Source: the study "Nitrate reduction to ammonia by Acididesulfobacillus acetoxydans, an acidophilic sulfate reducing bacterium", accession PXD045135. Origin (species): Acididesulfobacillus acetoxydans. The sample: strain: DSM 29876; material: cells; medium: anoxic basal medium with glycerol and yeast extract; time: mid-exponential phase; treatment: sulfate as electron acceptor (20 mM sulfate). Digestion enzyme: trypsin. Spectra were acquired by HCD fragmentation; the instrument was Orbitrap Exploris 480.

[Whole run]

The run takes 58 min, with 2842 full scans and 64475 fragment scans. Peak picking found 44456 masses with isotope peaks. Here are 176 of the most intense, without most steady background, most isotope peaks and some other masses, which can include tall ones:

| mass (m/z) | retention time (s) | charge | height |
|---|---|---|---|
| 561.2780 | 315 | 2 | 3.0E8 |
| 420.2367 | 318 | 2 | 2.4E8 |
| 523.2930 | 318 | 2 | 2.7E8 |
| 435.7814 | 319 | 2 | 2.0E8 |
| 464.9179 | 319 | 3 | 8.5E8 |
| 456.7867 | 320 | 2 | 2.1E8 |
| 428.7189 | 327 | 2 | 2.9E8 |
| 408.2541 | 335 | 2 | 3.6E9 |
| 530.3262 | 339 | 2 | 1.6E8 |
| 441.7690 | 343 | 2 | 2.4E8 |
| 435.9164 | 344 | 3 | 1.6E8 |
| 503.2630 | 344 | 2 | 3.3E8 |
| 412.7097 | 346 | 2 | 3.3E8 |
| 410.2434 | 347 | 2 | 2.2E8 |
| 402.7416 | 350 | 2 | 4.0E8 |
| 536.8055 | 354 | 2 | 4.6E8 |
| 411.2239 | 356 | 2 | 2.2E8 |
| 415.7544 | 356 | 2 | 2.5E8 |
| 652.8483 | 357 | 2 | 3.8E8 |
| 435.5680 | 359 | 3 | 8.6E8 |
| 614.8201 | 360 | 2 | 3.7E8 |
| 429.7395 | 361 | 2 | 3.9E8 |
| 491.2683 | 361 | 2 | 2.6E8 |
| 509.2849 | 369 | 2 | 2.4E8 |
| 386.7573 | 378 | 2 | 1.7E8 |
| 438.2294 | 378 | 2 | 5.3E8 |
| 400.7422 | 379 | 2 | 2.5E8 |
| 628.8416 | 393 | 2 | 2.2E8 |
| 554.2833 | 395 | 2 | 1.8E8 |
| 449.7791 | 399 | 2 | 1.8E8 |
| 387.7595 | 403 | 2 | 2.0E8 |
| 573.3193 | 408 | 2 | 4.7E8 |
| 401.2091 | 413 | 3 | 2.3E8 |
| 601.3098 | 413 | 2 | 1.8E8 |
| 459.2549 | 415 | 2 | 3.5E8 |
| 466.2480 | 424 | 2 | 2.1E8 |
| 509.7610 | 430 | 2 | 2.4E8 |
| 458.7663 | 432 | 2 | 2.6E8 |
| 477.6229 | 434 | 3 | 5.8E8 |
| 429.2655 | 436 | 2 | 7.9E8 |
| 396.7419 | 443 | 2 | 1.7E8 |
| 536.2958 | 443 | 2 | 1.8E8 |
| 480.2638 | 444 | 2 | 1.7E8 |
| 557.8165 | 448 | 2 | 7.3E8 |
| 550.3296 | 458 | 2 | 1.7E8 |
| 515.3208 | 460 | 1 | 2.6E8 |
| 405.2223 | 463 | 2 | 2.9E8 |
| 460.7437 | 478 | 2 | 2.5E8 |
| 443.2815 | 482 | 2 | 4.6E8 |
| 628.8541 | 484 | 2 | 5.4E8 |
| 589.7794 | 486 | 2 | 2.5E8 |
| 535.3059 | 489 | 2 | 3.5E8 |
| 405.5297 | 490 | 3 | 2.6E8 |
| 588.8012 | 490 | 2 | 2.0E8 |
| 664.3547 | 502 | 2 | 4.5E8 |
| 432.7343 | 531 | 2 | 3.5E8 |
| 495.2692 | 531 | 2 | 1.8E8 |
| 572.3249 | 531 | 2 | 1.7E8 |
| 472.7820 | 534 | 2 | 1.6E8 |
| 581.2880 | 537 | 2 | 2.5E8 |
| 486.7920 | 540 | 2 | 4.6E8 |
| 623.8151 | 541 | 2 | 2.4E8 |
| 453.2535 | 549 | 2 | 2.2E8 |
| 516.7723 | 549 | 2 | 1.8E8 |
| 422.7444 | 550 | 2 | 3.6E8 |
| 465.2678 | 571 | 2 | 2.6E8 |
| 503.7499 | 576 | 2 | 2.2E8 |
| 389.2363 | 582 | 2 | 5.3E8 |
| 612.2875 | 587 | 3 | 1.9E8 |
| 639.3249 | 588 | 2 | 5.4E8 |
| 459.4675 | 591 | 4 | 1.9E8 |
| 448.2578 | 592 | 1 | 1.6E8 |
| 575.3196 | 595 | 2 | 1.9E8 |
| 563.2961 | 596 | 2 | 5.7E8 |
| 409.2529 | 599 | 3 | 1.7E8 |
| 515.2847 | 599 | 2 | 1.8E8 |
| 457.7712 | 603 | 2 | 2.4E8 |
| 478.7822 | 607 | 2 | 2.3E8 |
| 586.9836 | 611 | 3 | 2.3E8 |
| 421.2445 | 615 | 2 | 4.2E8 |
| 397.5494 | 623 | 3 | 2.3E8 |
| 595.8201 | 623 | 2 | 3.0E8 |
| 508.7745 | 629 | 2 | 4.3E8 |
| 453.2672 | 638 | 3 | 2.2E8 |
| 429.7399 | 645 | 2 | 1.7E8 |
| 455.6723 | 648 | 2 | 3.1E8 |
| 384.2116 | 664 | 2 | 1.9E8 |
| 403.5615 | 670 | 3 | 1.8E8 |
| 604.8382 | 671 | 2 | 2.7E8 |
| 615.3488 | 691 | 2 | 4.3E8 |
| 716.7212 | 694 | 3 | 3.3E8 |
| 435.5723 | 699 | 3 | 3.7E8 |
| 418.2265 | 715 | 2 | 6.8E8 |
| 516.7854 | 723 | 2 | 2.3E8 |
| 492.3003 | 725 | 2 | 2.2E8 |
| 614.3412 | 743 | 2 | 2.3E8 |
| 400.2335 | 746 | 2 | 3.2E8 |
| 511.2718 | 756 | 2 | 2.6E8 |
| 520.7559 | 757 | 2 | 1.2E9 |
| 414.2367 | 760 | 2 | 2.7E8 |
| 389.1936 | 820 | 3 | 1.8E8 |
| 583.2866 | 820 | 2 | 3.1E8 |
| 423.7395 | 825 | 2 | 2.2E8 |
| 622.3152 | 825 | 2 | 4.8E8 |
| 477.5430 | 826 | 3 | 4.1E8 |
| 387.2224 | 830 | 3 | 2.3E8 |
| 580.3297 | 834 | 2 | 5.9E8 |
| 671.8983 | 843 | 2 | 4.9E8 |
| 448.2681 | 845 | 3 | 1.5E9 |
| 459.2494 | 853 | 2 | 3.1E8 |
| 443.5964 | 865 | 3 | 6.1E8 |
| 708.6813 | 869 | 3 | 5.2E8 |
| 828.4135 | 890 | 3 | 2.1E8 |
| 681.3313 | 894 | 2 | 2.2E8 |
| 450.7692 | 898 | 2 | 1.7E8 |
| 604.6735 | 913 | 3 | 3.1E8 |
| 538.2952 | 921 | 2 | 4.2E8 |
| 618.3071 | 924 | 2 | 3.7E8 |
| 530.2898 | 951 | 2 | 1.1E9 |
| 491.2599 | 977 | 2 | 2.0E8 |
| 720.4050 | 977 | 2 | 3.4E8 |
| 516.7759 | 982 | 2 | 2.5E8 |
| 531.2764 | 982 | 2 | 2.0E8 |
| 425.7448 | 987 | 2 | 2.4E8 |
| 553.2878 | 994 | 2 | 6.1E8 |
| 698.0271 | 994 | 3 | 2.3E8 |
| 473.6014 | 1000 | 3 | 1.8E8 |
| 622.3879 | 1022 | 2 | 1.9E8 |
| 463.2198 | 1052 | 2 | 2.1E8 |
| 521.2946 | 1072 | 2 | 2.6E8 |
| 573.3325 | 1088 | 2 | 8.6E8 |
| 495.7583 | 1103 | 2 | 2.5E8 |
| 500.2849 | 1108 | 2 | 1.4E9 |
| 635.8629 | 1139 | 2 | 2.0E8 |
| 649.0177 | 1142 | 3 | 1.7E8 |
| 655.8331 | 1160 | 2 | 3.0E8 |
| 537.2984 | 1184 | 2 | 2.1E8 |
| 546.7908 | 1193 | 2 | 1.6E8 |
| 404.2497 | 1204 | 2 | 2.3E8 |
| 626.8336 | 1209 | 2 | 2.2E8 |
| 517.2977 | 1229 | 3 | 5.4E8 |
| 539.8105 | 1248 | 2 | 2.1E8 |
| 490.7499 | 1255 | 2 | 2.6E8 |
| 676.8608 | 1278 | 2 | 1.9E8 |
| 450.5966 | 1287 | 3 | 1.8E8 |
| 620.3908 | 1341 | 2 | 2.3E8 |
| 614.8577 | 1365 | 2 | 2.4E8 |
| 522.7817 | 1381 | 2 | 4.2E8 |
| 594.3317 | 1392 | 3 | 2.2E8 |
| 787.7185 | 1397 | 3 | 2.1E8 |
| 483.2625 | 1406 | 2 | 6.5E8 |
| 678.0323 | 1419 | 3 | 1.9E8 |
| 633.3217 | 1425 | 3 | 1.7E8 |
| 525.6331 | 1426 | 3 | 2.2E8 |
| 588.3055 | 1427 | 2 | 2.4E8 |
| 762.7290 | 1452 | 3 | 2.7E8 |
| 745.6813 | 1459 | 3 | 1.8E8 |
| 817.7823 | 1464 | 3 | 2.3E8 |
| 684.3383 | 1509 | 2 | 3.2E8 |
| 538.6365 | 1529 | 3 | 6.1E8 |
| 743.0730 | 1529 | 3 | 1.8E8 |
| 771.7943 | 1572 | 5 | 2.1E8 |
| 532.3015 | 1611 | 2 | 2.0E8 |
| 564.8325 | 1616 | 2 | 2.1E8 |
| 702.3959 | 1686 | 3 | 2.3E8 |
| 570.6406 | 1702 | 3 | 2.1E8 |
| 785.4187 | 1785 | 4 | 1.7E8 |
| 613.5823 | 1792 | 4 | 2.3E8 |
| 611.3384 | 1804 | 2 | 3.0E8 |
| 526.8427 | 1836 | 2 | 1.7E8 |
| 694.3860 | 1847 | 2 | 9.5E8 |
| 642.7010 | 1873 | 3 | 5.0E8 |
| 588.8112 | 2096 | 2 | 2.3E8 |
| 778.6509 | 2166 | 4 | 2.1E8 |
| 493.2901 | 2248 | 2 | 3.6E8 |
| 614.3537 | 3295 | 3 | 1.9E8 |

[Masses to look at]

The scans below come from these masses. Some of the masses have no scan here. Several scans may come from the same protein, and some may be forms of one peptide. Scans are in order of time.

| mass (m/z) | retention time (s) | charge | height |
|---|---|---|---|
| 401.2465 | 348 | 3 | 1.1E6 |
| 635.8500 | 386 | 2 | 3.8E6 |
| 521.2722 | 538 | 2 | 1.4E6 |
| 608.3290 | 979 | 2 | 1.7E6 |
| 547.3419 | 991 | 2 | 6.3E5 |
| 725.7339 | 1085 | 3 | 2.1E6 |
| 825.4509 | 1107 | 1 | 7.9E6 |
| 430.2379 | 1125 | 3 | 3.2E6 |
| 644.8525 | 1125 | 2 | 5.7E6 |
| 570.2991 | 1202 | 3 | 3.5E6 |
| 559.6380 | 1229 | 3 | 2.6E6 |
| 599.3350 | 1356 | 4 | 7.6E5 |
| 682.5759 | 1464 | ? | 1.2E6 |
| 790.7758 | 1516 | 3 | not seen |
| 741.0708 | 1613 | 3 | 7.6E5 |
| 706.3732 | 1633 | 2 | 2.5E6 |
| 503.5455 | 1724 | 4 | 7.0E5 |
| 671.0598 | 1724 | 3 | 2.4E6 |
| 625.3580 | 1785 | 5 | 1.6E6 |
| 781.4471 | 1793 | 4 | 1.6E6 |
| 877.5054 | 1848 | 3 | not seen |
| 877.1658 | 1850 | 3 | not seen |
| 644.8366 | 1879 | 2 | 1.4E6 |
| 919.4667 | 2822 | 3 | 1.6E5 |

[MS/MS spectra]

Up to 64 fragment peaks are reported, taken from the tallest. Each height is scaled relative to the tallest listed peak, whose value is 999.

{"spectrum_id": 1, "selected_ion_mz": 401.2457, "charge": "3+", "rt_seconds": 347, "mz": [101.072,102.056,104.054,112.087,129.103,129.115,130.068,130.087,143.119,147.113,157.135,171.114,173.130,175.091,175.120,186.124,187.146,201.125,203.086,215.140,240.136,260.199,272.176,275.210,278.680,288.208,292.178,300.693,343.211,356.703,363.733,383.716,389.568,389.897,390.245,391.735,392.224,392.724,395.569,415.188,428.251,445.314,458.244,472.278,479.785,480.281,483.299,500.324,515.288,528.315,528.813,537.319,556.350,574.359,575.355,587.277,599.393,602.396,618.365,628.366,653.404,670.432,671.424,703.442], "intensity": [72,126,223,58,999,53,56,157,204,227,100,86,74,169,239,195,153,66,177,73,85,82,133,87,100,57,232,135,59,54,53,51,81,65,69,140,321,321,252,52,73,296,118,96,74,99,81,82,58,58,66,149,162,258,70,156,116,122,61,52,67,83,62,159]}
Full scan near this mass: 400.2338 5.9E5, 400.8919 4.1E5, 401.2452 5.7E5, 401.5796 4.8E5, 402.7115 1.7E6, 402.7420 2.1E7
Possible identities:
#1 KKEELEGKIK | 99%
Source protein: Peptide chain release factor 1 (prfA, A0A8S0XAE8)
Fragment matches:
E immonium: 102.06
b2²⁺: 129.10
y1-NH3: 130.09
y1: 147.11
y2: 260.20
y5-H2O²⁺: 278.68
parent-NH3³⁺: 395.57
int. LEGK: 428.25
y4: 445.31
b4: 515.29
b9²⁺: 528.32
y9-NH3²⁺: 528.81
y9²⁺: 537.32
y5-H2O: 556.35
y5: 574.36
b5: 628.37

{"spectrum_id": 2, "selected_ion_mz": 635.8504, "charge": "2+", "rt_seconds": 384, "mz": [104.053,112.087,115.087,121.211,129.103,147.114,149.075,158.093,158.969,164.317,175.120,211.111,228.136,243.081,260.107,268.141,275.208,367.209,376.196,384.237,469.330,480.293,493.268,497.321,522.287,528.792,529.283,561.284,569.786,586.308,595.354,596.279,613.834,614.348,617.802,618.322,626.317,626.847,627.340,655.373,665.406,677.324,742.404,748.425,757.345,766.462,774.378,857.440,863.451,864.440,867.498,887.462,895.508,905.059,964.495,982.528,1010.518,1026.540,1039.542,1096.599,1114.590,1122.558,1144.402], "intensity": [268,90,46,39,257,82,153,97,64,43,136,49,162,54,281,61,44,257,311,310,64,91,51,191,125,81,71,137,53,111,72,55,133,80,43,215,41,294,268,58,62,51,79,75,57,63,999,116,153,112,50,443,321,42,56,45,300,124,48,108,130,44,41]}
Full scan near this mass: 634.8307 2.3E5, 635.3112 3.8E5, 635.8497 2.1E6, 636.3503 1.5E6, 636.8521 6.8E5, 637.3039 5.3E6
Possible identities:
#1 VQRIPATESGGR | 99%
Source protein: Peptide chain release factor 1 (prfA, A0A8S0XAE8)
Fragment matches:
R-NH3 immonium: 112.09
y1-NH3: 158.09
y1: 175.12
b2-NH3: 211.11
b2: 228.14
b3-NH3: 367.21
y4: 376.20
b3: 384.24
b4-NH3: 480.29
b4: 497.32
y10²⁺: 522.29
y11²⁺: 586.31
parent-H2O²⁺: 626.85
parent-NH3²⁺: 627.34
b6: 665.41
y7: 677.32
y8-NH3: 757.35
b7: 766.46
y8: 774.38
y9: 887.46
b8: 895.51
b9: 982.53
y10-NH3: 1026.54

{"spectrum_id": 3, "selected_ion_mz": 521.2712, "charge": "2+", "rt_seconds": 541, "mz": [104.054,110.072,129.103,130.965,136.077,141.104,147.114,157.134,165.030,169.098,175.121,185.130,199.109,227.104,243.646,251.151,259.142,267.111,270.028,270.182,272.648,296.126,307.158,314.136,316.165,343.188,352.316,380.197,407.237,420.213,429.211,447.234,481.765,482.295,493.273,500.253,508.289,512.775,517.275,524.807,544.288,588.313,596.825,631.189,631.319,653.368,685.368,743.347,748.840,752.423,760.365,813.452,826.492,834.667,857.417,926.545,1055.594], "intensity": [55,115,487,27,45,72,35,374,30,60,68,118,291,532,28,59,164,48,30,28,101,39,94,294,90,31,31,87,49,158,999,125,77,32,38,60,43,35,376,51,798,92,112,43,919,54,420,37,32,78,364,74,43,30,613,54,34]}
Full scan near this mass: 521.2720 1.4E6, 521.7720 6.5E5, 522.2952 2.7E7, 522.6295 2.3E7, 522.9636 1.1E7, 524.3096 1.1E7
Possible identities:
#1 ALPESPGASGR | 99%
Source protein: tRNA (guanine-N(1)-)-methyltransferase (trmD, A0A8S0X0Q5)
Fragment matches:
a2: 157.13
y1: 175.12
b2: 185.13
int. PE-CO: 199.11
int. PE: 227.10
y6²⁺: 272.65
int. PES-H2O: 296.13
y7-H2O²⁺: 307.16
int. PES: 314.14
y7²⁺: 316.17
y9-H2O²⁺: 420.21
y9²⁺: 429.21
y5: 447.23
y6: 544.29
y7: 631.32
y8-NH3: 743.35
y8: 760.37
y9: 857.42

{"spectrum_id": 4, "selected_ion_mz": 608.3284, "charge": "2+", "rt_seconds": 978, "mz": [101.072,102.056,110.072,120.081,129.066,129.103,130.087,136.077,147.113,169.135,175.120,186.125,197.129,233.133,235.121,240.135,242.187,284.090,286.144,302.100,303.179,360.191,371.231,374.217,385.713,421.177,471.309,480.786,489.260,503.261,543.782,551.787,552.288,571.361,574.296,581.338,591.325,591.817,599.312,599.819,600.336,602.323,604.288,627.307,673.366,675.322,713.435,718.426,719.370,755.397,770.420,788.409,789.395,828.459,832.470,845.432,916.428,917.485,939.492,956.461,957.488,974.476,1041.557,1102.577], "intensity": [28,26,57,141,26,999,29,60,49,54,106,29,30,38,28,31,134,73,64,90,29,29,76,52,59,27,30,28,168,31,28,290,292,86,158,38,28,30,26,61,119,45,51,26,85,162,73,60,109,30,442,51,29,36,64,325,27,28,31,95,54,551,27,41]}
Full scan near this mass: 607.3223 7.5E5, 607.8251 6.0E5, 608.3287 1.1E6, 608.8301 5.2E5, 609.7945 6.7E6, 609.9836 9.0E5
Possible identities:
#1 IKEGLADWQR | 99%
Source protein: Hydrogenase expression/formation protein HypD (DEACI_0829, A0A8S0XVB3)
Fragment matches:
Q immonium: 101.07
E immonium: 102.06
y1: 175.12
b2: 242.19
y2: 303.18
b3: 371.23
y3: 489.26
y9²⁺: 551.79
y9²⁺ iso1: 552.29
parent-NH3²⁺: 599.82
y4: 604.29
y5: 675.32
y6: 788.41
y7: 845.43
y8-H2O: 956.46
y8: 974.48
y9: 1102.58

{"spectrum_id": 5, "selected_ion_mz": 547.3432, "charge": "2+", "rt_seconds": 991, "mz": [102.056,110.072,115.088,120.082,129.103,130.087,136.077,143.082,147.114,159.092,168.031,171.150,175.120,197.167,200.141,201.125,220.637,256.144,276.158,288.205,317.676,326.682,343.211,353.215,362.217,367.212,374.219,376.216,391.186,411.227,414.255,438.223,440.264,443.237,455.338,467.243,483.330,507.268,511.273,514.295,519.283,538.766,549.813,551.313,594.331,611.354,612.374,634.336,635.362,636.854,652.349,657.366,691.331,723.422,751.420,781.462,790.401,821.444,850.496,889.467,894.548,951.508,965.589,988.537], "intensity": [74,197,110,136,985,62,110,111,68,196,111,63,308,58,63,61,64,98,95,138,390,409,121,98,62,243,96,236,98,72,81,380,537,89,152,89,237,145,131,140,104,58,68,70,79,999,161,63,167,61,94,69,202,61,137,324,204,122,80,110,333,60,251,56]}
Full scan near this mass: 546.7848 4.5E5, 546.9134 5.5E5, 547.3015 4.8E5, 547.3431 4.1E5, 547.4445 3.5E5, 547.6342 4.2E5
Possible identities:
#1 KALGIPPEIR | 99%
Source protein: Nitroreductase family (DEACI_2086, A0A8S0W828)
Fragment matches:
E immonium: 102.06
y1: 175.12
b2: 200.14
y2: 288.21
a5: 455.34
b5: 483.33
y4: 514.30
y5-NH3: 594.33
y5: 611.35
y7: 781.46
y8: 894.55
y9: 965.59
Another precursor seems to contribute: RGSHITVVVGDKKED, 3+, precursor 547.30. Ions: y3 391.19, b4 438.22, y4 519.28, y6 691.33, y7 790.40, b8 850.50, y8 889.47, y9 988.54

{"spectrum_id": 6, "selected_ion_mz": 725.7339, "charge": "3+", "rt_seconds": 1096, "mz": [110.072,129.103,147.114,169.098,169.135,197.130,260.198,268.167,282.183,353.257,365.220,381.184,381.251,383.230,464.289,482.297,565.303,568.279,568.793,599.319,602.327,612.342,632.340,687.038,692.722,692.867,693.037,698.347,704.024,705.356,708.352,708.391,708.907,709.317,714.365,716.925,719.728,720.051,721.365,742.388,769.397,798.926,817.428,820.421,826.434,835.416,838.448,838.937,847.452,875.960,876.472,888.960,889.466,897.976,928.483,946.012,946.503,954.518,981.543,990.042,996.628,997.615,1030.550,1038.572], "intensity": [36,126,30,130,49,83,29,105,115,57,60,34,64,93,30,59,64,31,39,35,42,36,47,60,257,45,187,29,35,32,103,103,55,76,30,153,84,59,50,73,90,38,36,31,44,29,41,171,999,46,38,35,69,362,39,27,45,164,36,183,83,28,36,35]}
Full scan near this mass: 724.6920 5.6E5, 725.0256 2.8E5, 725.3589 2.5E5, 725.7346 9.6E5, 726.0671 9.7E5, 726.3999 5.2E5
Possible identities:
#1 VPALTPLGYPNQERNPRPR | 90%
Source protein: Nitroreductase family (DEACI_2086, A0A8S0W828)
Fragment matches:
int. PA: 169.10
a2: 169.14
b2: 197.13
b3: 268.17
int. PAL: 282.18
a4: 353.26
b4: 381.25
int. PALT: 383.23
b5-H2O: 464.29
b5: 482.30
y10²⁺: 632.34
y11-NH3²⁺: 705.36
parent-H2O³⁺: 719.73
y12²⁺: 742.39
y13²⁺: 798.93
b15-NH3²⁺: 817.43
y14-H2O²⁺: 838.45
y14-NH3²⁺: 838.94
y14²⁺: 847.45
y15-NH3²⁺: 889.47
y15²⁺: 897.98
y16-NH3²⁺: 946.01
y16²⁺: 954.52
y17²⁺: 990.04
y18²⁺: 1038.57

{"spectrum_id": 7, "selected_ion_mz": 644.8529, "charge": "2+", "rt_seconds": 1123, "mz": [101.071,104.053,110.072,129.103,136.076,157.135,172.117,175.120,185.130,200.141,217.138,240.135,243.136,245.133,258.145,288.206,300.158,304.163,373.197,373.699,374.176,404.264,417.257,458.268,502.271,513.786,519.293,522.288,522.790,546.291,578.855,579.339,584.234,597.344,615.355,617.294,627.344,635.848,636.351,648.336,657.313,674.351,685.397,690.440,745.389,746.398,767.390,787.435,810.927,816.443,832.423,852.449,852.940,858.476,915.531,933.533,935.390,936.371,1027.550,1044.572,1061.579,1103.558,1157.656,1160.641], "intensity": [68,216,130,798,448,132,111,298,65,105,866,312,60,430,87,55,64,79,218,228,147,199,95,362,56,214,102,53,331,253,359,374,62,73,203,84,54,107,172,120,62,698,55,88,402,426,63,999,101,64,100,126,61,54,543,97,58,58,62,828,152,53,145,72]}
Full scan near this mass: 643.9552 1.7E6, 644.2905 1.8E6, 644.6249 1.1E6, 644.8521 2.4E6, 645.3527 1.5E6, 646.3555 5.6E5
Possible identities:
#1 MLEKLQEIER | 99%
Source protein: Peptide chain release factor 1 (prfA, A0A8S0XAE8)
Fragment matches:
Q immonium: 101.07
M immonium: 104.05
y1: 175.12
a2: 217.14
int. EK-H2O: 240.14
int. LE: 243.14
b2: 245.13
int. EK: 258.15
y2: 304.16
b3: 374.18
y7²⁺: 458.27
b4: 502.27
y8-H2O²⁺: 513.79
y8²⁺: 522.79
y4: 546.29
b5-H2O: 597.34
b5: 615.36
parent-H2O²⁺: 635.85
y5: 674.35
y6: 787.44
y7: 915.53
y8-NH3: 1027.55
y8: 1044.57
y9: 1157.66
Another precursor seems to contribute: MEWHYTSYSPEDTRK, 3+, precursor 643.96. Ions: y3 404.26, y4 519.29, b4 584.23, y5 648.34, y6 745.39, y7 832.42

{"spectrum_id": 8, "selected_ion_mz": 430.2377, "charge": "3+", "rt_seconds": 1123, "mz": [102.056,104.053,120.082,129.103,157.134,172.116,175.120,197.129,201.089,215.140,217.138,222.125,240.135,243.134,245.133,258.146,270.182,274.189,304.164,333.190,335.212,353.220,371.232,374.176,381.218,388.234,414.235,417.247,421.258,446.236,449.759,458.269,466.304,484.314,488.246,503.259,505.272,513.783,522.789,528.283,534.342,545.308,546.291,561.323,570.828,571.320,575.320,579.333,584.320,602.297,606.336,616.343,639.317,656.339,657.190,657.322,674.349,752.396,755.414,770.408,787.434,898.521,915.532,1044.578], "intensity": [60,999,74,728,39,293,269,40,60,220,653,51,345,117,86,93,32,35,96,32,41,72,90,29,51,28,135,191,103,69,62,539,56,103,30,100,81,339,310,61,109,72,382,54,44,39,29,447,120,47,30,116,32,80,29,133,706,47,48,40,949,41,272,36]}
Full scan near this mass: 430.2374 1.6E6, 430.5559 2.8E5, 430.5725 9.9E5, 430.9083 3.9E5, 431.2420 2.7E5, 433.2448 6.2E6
Same neutral mass as scan 7, in a different charge state and at about the same time. Shared peaks include that scan's y2, y4, y5, y6, y7, y7²⁺, y8 and y8²⁺.
Possible identities:
#1 MLEKLQEIER | 99%
Source protein: Peptide chain release factor 1 (prfA, A0A8S0XAE8)
Fragment matches:
E immonium: 102.06
M immonium: 104.05
y1: 175.12
int. LE-CO: 215.14
a2: 217.14
int. EK-H2O: 240.14
int. LE: 243.13
b2: 245.13
int. EK: 258.15
y2: 304.16
int. LEK-H2O: 353.22
int. LEK: 371.23
b3: 374.18
y3: 417.25
y7-NH3²⁺: 449.76
y7²⁺: 458.27
int. LEKL: 484.31
y8-H2O²⁺: 513.78
y8²⁺: 522.79
y4-H2O: 528.28
y4: 546.29
y9²⁺: 579.33
y5-H2O: 656.34
y5-NH3: 657.32
y5: 674.35
y6-NH3: 770.41
y6: 787.43
y7: 915.53
y8: 1044.58

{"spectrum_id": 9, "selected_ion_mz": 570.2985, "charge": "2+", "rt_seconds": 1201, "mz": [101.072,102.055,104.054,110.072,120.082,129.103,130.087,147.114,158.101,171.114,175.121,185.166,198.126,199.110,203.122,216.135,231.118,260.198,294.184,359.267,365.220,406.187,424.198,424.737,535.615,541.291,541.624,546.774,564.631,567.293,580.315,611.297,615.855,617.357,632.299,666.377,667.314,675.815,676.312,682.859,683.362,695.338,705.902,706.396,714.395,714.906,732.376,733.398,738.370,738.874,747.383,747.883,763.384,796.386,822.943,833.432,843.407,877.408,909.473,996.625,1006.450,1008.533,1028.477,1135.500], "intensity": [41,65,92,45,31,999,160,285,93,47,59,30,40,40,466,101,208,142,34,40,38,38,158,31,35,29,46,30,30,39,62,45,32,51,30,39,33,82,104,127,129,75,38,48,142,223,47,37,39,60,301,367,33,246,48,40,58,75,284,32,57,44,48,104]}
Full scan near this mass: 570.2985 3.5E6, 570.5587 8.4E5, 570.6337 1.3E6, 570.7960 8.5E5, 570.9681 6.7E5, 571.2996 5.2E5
Possible identities:
#1 MVITDSQAFK | 99%
Source protein: Small GTP-binding protein (DEACI_0837, A0A8S0Y209)
Fragment matches:
Q immonium: 101.07
M immonium: 104.05
F immonium: 120.08
y1-H2O: 129.10
y1-NH3: 130.09
y1: 147.11
a2: 203.12
b2: 231.12
y2: 294.18
y3: 365.22
y5: 580.32
y6: 695.34
y7: 796.39
y8: 909.47
y9: 1008.53

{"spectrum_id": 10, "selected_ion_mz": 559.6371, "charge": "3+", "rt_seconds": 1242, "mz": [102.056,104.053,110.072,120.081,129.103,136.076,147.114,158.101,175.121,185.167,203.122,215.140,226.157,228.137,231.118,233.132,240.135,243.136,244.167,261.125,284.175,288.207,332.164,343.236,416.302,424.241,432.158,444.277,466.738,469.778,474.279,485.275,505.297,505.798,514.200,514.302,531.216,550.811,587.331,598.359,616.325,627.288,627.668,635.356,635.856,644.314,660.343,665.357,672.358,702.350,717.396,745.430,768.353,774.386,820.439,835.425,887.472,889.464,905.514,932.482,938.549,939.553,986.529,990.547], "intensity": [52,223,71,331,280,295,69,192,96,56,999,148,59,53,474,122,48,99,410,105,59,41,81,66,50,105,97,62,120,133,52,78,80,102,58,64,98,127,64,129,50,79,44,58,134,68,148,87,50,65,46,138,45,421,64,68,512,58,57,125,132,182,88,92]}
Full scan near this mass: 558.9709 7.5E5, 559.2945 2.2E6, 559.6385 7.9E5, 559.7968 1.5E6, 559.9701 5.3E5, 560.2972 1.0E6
Possible identities:
#1 KENLLFPYMEKHK | 99%
Source protein: Hemerythrin HHE cation binding domain protein (DEACI_0744, A0A8S0WLN5)
Fragment matches:
E immonium: 102.06
M immonium: 104.05
H immonium: 110.07
F immonium: 120.08
y1-H2O: 129.10
Y immonium: 136.08
y1: 147.11
b2-H2O: 240.14
b4²⁺: 243.14
y2: 284.18
y7²⁺: 466.74
b4: 485.28
b5: 598.36
y5: 672.36
b6: 745.43
y6: 835.43
y7: 932.48
Another precursor seems to contribute: MVINGEMVPK, 2+, precursor 559.30. Ions: b2 231.12, y2 244.17, y3 343.24, y4 474.28, b6 644.31, y6 660.34, y7 774.39, y8 887.47

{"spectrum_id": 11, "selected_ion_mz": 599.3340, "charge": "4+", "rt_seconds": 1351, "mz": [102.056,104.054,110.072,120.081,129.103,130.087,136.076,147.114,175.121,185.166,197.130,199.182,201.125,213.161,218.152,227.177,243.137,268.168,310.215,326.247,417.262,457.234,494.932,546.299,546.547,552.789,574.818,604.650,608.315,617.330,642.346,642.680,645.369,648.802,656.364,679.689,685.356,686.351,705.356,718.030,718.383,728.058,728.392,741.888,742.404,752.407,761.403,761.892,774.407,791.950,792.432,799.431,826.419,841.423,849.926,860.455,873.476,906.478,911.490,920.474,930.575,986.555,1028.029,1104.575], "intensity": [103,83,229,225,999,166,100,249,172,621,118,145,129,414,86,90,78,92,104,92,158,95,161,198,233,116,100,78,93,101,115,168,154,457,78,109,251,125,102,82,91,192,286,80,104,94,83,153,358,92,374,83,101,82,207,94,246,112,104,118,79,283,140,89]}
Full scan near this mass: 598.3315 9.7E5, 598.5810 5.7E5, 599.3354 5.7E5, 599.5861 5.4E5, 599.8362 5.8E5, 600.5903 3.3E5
Possible identities:
#1 VLKELITDLHQGSSVEEVKNR | 98%
Source protein: Hemerythrin HHE cation binding domain protein (DEACI_0744, A0A8S0WLN5)
Fragment matches:
E immonium: 102.06
H immonium: 110.07
y1: 175.12
a2: 185.17
b2: 213.16
y3: 417.26
y12³⁺: 457.23
y13³⁺: 494.93
y19⁴⁺: 546.30
y19⁴⁺ iso1: 546.55
y10²⁺: 552.79
y16³⁺: 604.65
y11-NH3²⁺: 608.32
y17³⁺: 642.35
y17³⁺ iso1: 642.68
y5: 645.37
y12²⁺: 685.36
y19³⁺: 728.06
y19³⁺ iso1: 728.39
y13²⁺: 741.89
b14-H2O²⁺: 752.41
b14²⁺: 761.40
y6: 774.41
y15-NH3²⁺: 841.42
y15²⁺: 849.93
y7: 873.48
y16²⁺: 906.48
y10: 1104.58

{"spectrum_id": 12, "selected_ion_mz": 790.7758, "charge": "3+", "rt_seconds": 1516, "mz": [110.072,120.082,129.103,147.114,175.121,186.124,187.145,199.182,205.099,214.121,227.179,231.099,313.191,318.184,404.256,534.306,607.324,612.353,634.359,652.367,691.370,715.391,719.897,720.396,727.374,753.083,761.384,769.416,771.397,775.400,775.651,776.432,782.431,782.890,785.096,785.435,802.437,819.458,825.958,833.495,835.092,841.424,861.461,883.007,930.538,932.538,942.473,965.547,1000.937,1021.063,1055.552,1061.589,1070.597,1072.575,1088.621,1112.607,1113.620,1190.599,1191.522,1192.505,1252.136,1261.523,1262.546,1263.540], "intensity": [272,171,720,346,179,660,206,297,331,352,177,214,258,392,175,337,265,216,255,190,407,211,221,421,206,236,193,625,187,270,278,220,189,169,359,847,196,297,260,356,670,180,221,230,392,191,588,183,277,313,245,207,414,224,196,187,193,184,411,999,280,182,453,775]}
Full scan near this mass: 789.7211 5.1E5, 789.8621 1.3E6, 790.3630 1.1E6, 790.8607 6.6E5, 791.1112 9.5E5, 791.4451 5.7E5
Possible identities:
#1 LLNEHILPHLEELKTADSVAK | 99%
Source protein: Hemerythrin HHE cation binding domain protein (DEACI_0744, A0A8S0WLN5)
Fragment matches:
H immonium: 110.07
y1-H2O: 129.10
y1: 147.11
a2: 199.18
b2: 227.18
y4: 404.26
b9²⁺: 534.31
b5: 607.32
y12²⁺: 652.37
y7: 691.37
y19³⁺: 715.39
b12²⁺: 719.90
b6: 720.40
y20³⁺: 753.08
y14²⁺: 769.42
b13²⁺: 776.43
parent-NH3³⁺: 785.10
parent-NH3³⁺ iso1: 785.44
y8-NH3: 802.44
y8: 819.46
y15²⁺: 825.96
b7: 833.50
b8: 930.54
y9: 932.54
y10: 1061.59
y19²⁺: 1072.58
b20²⁺: 1112.61

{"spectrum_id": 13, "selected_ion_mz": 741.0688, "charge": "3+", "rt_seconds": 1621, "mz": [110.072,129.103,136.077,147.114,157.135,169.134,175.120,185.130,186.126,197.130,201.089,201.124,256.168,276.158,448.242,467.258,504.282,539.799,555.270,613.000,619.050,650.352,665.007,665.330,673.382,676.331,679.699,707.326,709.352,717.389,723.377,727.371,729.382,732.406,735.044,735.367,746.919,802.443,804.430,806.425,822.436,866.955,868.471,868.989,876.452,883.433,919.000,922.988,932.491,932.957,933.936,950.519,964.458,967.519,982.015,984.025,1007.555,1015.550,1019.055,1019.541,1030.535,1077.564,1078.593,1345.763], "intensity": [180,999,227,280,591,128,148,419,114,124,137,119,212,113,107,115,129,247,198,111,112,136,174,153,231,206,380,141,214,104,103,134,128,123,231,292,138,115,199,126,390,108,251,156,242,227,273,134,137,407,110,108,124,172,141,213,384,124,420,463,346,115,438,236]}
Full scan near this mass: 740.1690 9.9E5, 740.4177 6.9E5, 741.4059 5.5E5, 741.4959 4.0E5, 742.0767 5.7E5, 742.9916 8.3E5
Possible identities:
#1 ALAETKDFPGIAGKINFTAEK | 99%
Source protein: Leu/Ile/Val-binding protein family signature (DEACI_1620, A0A8S0XWE0)
Fragment matches:
y1-H2O: 129.10
y1: 147.11
a2: 157.14
b2: 185.13
int. GK: 186.13
int. AE: 201.09
b3: 256.17
y2: 276.16
y4: 448.24
y8-NH3²⁺: 467.26
y9²⁺: 504.28
y10²⁺: 539.80
y13²⁺: 673.38
y19³⁺: 679.70
y6: 709.35
y20³⁺: 717.39
b7: 729.38
y14²⁺: 746.92
y15²⁺: 804.43
y7: 822.44
y16²⁺: 868.47
b8: 876.45
y17²⁺: 919.00
y9: 1007.56
y19²⁺: 1019.06
b10: 1030.54
y10: 1078.59
y13: 1345.76

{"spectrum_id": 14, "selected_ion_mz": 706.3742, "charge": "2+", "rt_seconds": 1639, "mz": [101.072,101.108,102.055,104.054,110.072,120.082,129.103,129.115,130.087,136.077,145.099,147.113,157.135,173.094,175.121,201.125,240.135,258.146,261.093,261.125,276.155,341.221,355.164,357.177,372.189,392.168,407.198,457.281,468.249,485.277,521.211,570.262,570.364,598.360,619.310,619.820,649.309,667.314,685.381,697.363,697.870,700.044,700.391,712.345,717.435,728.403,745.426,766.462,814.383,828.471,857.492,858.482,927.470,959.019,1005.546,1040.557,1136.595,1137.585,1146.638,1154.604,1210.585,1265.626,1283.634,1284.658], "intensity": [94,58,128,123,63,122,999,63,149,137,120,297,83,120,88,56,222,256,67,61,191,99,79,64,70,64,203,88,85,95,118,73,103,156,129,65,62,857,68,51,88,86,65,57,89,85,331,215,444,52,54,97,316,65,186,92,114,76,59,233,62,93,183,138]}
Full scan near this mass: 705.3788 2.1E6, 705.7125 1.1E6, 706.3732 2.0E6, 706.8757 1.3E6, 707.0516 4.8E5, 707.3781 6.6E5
Relative to scan 10, this peptide measures about 265.16 Da lighter. The peaks in common include that scan's b4, b5, b6 and y1. Shifted by that mass: that scan's y5 to 407.20 (y3 here), y6 to 570.26 (y4 here), y7 to 667.31 (y5 here).
Possible identities:
#1 KENLLFPYMEK | 99%
Source protein: Hemerythrin HHE cation binding domain protein (DEACI_0744, A0A8S0WLN5)
Fragment matches:
a1: 101.11
E immonium: 102.06
M immonium: 104.05
F immonium: 120.08
y1-H2O: 129.10
y1-NH3: 130.09
Y immonium: 136.08
y1: 147.11
b2-H2O: 240.14
b2: 258.15
int. ME: 261.09
int. PY: 261.13
y2: 276.16
int. NLL: 341.22
b3-NH3: 355.16
int. ENL: 357.18
b3: 372.19
int. PYM: 392.17
y3: 407.20
a4: 457.28
b4-NH3: 468.25
b4: 485.28
int. PYME: 521.21
y4: 570.26
a5: 570.36
b5: 598.36
y5-H2O: 649.31
y5: 667.31
parent-H2O²⁺: 697.36
a6: 717.44
b6-NH3: 728.40
b6: 745.43
y6: 814.38
y7: 927.47
b8: 1005.55
y8: 1040.56
b9: 1136.60
y9-NH3: 1137.59
y9: 1154.60
b10: 1265.63
y10: 1283.63

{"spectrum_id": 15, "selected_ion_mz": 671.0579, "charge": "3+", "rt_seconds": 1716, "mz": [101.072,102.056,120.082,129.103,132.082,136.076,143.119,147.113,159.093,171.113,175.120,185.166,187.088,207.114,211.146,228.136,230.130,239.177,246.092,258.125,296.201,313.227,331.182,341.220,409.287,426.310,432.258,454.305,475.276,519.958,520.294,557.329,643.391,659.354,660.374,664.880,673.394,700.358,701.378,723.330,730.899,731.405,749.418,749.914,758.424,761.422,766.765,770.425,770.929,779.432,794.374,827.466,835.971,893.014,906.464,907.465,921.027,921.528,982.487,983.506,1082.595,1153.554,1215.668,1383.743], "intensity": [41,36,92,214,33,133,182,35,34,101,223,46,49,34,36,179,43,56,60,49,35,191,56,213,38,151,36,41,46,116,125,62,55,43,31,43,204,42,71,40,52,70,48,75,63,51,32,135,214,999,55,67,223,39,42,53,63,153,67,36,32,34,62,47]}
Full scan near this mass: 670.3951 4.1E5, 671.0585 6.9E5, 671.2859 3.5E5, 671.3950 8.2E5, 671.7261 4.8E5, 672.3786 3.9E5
Possible identities:
#1 GLGLLPDSGLVLRPEYRR | 90%
Source protein: Hydrogenase expression/formation protein HypD (DEACI_0829, A0A8S0XVB3)
Fragment matches:
E immonium: 102.06
Y immonium: 136.08
a2: 143.12
b2: 171.11
y1: 175.12
int. LP: 211.15
b3: 228.14
a4: 313.23
b4: 341.22
a5: 426.31
b5: 454.31
y11-NH3²⁺: 664.88
y11²⁺: 673.39
y12²⁺: 730.90
y12²⁺ iso1: 731.41
y13-H2O²⁺: 770.43
y13-H2O²⁺ iso1: 770.93
y13²⁺: 779.43
y14-NH3²⁺: 827.47
y14²⁺: 835.97
y16²⁺: 921.03

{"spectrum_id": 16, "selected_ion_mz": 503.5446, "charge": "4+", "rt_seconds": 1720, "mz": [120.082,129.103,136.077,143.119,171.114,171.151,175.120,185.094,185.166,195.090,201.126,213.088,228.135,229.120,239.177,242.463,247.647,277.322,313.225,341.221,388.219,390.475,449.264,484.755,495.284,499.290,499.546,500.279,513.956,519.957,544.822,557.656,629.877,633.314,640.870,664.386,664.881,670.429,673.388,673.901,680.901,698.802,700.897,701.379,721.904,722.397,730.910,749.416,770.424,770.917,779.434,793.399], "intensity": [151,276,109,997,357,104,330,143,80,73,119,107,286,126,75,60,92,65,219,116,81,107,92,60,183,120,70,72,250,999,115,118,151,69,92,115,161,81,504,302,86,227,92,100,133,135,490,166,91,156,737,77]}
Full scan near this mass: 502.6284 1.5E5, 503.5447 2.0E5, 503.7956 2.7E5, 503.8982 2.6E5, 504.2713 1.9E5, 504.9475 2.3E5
Same neutral mass as scan 15, in a different charge state and at about the same time. The peaks in common include scan 15's b2, b3, b4, y1, y11²⁺, y12²⁺ and y13²⁺.
Possible identities:
#1 GLGLLPDSGLVLRPEYRR | 99%
Source protein: Hydrogenase expression/formation protein HypD (DEACI_0829, A0A8S0XVB3)
Fragment matches:
Y immonium: 136.08
a2: 143.12
b2: 171.11
y1: 175.12
int. PD-CO: 185.09
int. PD: 213.09
b3: 228.14
y3²⁺: 247.65
a4: 313.23
b4: 341.22
y11³⁺: 449.26
y7²⁺: 495.28
parent-NH3⁴⁺: 499.29
y13³⁺: 519.96
y8²⁺: 544.82
y14³⁺: 557.66
y10²⁺: 629.88
y11-H2O²⁺: 664.39
y11-NH3²⁺: 664.88
y11²⁺: 673.39
y12-H2O²⁺: 721.90
y12-NH3²⁺: 722.40
y12²⁺: 730.91
y13-H2O²⁺: 770.42
y13-NH3²⁺: 770.92
y13²⁺: 779.43

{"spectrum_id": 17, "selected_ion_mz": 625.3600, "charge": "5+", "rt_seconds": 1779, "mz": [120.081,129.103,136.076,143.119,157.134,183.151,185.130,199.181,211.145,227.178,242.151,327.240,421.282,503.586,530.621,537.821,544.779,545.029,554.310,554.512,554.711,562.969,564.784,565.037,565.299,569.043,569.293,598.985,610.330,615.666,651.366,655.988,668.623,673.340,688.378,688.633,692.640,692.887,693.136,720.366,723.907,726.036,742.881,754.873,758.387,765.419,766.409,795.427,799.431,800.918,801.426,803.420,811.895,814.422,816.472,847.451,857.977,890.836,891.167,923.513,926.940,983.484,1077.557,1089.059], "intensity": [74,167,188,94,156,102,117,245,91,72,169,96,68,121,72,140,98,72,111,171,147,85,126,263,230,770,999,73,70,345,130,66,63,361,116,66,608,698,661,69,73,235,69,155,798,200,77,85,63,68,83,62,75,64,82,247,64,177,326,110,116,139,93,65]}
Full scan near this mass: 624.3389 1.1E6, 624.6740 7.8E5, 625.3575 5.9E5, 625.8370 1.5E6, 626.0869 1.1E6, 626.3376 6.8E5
Possible identities:
#1 ALGIPPEIRVPALTPLGYPNQERNPRPR at M+1 | 45%
Source protein: Nitroreductase family (DEACI_2086, A0A8S0W828), if the peptide is right
Fragment matches:
Y immonium: 136.08
a2: 157.13
b2: 185.13
b3: 242.15
y14³⁺: 565.30
y15³⁺: 598.99
y14²⁺: 847.45
y23³⁺: 890.84
y23³⁺ iso1: 891.17

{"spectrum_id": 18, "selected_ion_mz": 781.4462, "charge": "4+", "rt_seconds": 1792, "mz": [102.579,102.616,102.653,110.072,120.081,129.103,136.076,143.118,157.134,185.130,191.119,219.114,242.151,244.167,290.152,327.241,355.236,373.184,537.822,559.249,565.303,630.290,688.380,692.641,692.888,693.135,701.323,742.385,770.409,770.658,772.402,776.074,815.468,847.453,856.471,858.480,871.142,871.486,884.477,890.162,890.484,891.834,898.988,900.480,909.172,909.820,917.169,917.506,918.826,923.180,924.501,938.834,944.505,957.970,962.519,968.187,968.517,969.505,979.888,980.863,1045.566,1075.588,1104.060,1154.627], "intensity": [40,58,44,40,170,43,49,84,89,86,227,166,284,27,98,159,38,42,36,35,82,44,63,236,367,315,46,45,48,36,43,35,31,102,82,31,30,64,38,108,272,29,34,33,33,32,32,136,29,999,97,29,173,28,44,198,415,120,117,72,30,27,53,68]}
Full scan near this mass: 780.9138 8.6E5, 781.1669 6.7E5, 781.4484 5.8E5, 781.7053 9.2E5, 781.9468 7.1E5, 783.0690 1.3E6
Possible identities:
#1 ALGIPPEIRVPALTPLGYPNQERNPRPR at M+1 | 85%
Source protein: Nitroreductase family (DEACI_2086, A0A8S0W828)
Fragment matches:
Y immonium: 136.08
a2: 157.13
b2: 185.13
b3: 242.15
a4: 327.24
b4: 355.24
y14³⁺: 565.30
y12²⁺: 742.39
y21³⁺: 815.47
y14²⁺: 847.45
y22³⁺: 858.48
y24³⁺: 923.18
y26³⁺: 979.89

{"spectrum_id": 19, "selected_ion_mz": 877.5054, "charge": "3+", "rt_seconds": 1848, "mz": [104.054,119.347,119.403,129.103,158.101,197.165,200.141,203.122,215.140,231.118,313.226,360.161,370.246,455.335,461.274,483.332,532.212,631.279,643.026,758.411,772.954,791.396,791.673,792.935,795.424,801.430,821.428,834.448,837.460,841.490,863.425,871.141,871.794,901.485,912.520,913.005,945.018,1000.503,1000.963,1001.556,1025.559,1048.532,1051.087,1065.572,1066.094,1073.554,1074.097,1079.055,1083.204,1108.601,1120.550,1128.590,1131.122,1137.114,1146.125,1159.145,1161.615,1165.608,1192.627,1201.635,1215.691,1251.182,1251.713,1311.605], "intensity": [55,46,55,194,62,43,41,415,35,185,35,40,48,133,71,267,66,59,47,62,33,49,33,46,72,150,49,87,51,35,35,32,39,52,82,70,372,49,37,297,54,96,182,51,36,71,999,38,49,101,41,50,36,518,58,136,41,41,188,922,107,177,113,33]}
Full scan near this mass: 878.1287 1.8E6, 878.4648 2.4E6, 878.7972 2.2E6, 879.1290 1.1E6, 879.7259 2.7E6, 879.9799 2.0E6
Possible identities:
#1 KALGIPPEIRVPALTPLGYPNQER at M+1 | 90%
Source protein: Nitroreductase family (DEACI_2086, A0A8S0W828)
Fragment matches:
b2: 200.14
b3: 313.23
b4: 370.25
a5: 455.34
b5: 483.33
y16²⁺: 912.52
y18²⁺: 1025.56
y19-NH3²⁺: 1065.57
y9: 1073.55
y19²⁺: 1074.10
y21²⁺: 1159.15
y22²⁺: 1215.69
y23²⁺: 1251.18

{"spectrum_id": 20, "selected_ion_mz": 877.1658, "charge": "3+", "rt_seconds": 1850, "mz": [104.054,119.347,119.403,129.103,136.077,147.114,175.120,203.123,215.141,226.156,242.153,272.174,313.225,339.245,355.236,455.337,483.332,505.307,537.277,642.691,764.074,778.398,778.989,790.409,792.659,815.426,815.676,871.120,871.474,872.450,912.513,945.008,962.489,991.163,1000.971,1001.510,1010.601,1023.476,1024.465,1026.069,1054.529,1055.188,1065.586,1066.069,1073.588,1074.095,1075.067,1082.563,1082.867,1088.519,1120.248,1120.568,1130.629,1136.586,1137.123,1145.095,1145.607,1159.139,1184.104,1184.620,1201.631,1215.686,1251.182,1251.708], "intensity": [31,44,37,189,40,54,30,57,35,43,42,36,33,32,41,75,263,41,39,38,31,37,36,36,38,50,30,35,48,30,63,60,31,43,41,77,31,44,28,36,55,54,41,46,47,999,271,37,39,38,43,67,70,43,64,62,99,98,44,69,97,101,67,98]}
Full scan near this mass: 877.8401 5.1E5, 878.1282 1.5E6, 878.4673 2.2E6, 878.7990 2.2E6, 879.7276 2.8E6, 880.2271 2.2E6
Possible identities:
#1 KALGIPPEIRVPALTPLGYPNQER | 90%
Source protein: Nitroreductase family (DEACI_2086, A0A8S0W828)
Fragment matches:
Y immonium: 136.08
y1: 175.12
int. LT: 215.14
int. ALG: 242.15
b3: 313.23
int. ALGI: 355.24
a5: 455.34
b5: 483.33
y9²⁺: 537.28
b15²⁺: 778.99
y16²⁺: 912.51
y19-NH3²⁺: 1065.59
y19²⁺: 1074.10
y20²⁺: 1130.63
y21²⁺: 1159.14
y22²⁺: 1215.69

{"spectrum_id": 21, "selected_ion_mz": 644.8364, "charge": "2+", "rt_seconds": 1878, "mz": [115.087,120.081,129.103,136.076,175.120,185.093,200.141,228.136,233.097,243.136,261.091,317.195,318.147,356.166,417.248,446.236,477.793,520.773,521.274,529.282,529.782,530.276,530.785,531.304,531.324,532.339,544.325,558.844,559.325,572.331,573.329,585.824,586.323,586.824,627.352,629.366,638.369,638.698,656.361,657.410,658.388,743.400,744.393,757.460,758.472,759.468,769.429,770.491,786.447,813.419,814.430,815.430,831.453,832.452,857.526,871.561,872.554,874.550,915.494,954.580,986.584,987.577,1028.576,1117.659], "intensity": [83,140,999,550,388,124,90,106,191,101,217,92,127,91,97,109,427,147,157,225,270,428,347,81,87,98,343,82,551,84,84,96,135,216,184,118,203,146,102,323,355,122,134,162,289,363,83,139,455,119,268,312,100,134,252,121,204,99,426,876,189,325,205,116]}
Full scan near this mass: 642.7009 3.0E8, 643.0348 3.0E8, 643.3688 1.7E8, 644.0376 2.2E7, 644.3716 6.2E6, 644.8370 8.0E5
Possible identities:
#1 EMIEQVLEAAR | 99%
Source protein: Nitroreductase family (DEACI_2086, A0A8S0W828)
Fragment matches:
y1: 175.12
a2: 233.10
b2: 261.09
y3: 317.20
b3-H2O: 356.17
y4: 446.24
y5: 559.33
y6: 658.39
y7-NH3: 769.43
y7: 786.45
y8: 915.49
y9: 1028.58
Another precursor seems to contribute: ATYPSLLGLAGAR, 2+, precursor 645.37. Ions: y6 544.33, y7 657.41, y8 770.49, y9 857.53, y10 954.58

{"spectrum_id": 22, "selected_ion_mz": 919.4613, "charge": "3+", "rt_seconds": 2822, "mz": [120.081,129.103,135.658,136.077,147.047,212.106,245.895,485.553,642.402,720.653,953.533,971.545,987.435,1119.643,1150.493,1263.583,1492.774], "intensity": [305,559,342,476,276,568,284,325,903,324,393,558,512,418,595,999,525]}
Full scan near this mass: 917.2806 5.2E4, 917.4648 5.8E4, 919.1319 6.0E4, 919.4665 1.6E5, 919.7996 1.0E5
Possible identities:
#1 RGGQEGWTDYIPNYFSEIPGLISR at M+1 | 90%
Source protein: 4-hydroxybutyrate coenzyme A transferase (DEACI_3471, A0A8S0X752)
Fragment matches:
F immonium: 120.08
b3²⁺: 136.08
int. PN: 212.11
y6: 642.40
y9-H2O: 953.53
y9: 971.55
b9: 987.44
b10: 1150.49
b11: 1263.58
y13: 1492.77

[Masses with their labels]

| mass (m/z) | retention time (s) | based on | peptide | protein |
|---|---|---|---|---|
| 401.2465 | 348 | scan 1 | KKEELEGKIK | prfA |
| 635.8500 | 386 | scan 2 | VQRIPATESGGR | prfA |
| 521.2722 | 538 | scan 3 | ALPESPGASGR | trmD |
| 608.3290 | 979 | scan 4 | IKEGLADWQR | Hydrogenase expression/formation protein HypD (A0A8S0XVB3) |
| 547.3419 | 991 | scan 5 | KALGIPPEIR | Nitroreductase family (A0A8S0W828) |
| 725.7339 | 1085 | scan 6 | VPALTPLGYPNQERNPRPR | Nitroreductase family (A0A8S0W828) |
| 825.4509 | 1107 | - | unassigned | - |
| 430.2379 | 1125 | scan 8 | MLEKLQEIER | prfA |
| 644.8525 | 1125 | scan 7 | MLEKLQEIER | prfA |
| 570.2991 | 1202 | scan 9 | MVITDSQAFK | Small GTP-binding protein (A0A8S0Y209) |
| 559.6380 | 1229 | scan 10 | KENLLFPYMEKHK | Hemerythrin HHE cation binding domain protein (A0A8S0WLN5) |
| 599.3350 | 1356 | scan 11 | VLKELITDLHQGSSVEEVKNR | Hemerythrin HHE cation binding domain protein (A0A8S0WLN5) |
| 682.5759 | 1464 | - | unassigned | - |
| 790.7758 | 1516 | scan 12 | LLNEHILPHLEELKTADSVAK | Hemerythrin HHE cation binding domain protein (A0A8S0WLN5) |
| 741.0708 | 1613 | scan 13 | ALAETKDFPGIAGKINFTAEK | Leu/Ile/Val-binding protein family signature (A0A8S0XWE0) |
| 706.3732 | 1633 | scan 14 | KENLLFPYMEK | Hemerythrin HHE cation binding domain protein (A0A8S0WLN5) |
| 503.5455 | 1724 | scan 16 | GLGLLPDSGLVLRPEYRR | Hydrogenase expression/formation protein HypD (A0A8S0XVB3) |
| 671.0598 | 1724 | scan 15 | GLGLLPDSGLVLRPEYRR | Hydrogenase expression/formation protein HypD (A0A8S0XVB3) |
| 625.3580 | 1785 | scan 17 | ALGIPPEIRVPALTPLGYPNQERNPRPR at M+1 (only a guess) | Nitroreductase family (A0A8S0W828), if the peptide is right |
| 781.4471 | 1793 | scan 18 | ALGIPPEIRVPALTPLGYPNQERNPRPR at M+1 | Nitroreductase family (A0A8S0W828) |
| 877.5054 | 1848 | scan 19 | KALGIPPEIRVPALTPLGYPNQER at M+1 | Nitroreductase family (A0A8S0W828) |
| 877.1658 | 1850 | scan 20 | KALGIPPEIRVPALTPLGYPNQER | Nitroreductase family (A0A8S0W828) |
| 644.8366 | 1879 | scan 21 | EMIEQVLEAAR | Nitroreductase family (A0A8S0W828) |
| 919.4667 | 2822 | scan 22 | RGGQEGWTDYIPNYFSEIPGLISR at M+1 | 4-hydroxybutyrate coenzyme A transferase (A0A8S0X752) |

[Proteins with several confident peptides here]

- Scans 1, 2, 7 and 8: 3 peptides of Peptide chain release factor 1 (prfA, A0A8S0XAE8). These scans cover residues 1-10, 87-96 and 183-194 of its 356 residues.
- Scans 4, 15 and 16: 2 peptides of Hydrogenase expression/formation protein HypD (DEACI_0829, A0A8S0XVB3). These scans cover residues 28-37 and 291-308 of its 378 residues.
- Scans 5, 6, 18, 19, 20 and 21: 5 peptides of Nitroreductase family (DEACI_2086, A0A8S0W828). These scans cover residues 24-34 and 133-161 of its 179 residues. Scan 17 may belong here too.
- Scans 10, 11, 12 and 14: 4 peptides of Hemerythrin HHE cation binding domain protein (DEACI_0744, A0A8S0WLN5). These scans cover residues 14-34, 109-129 and 150-162 of its 410 residues.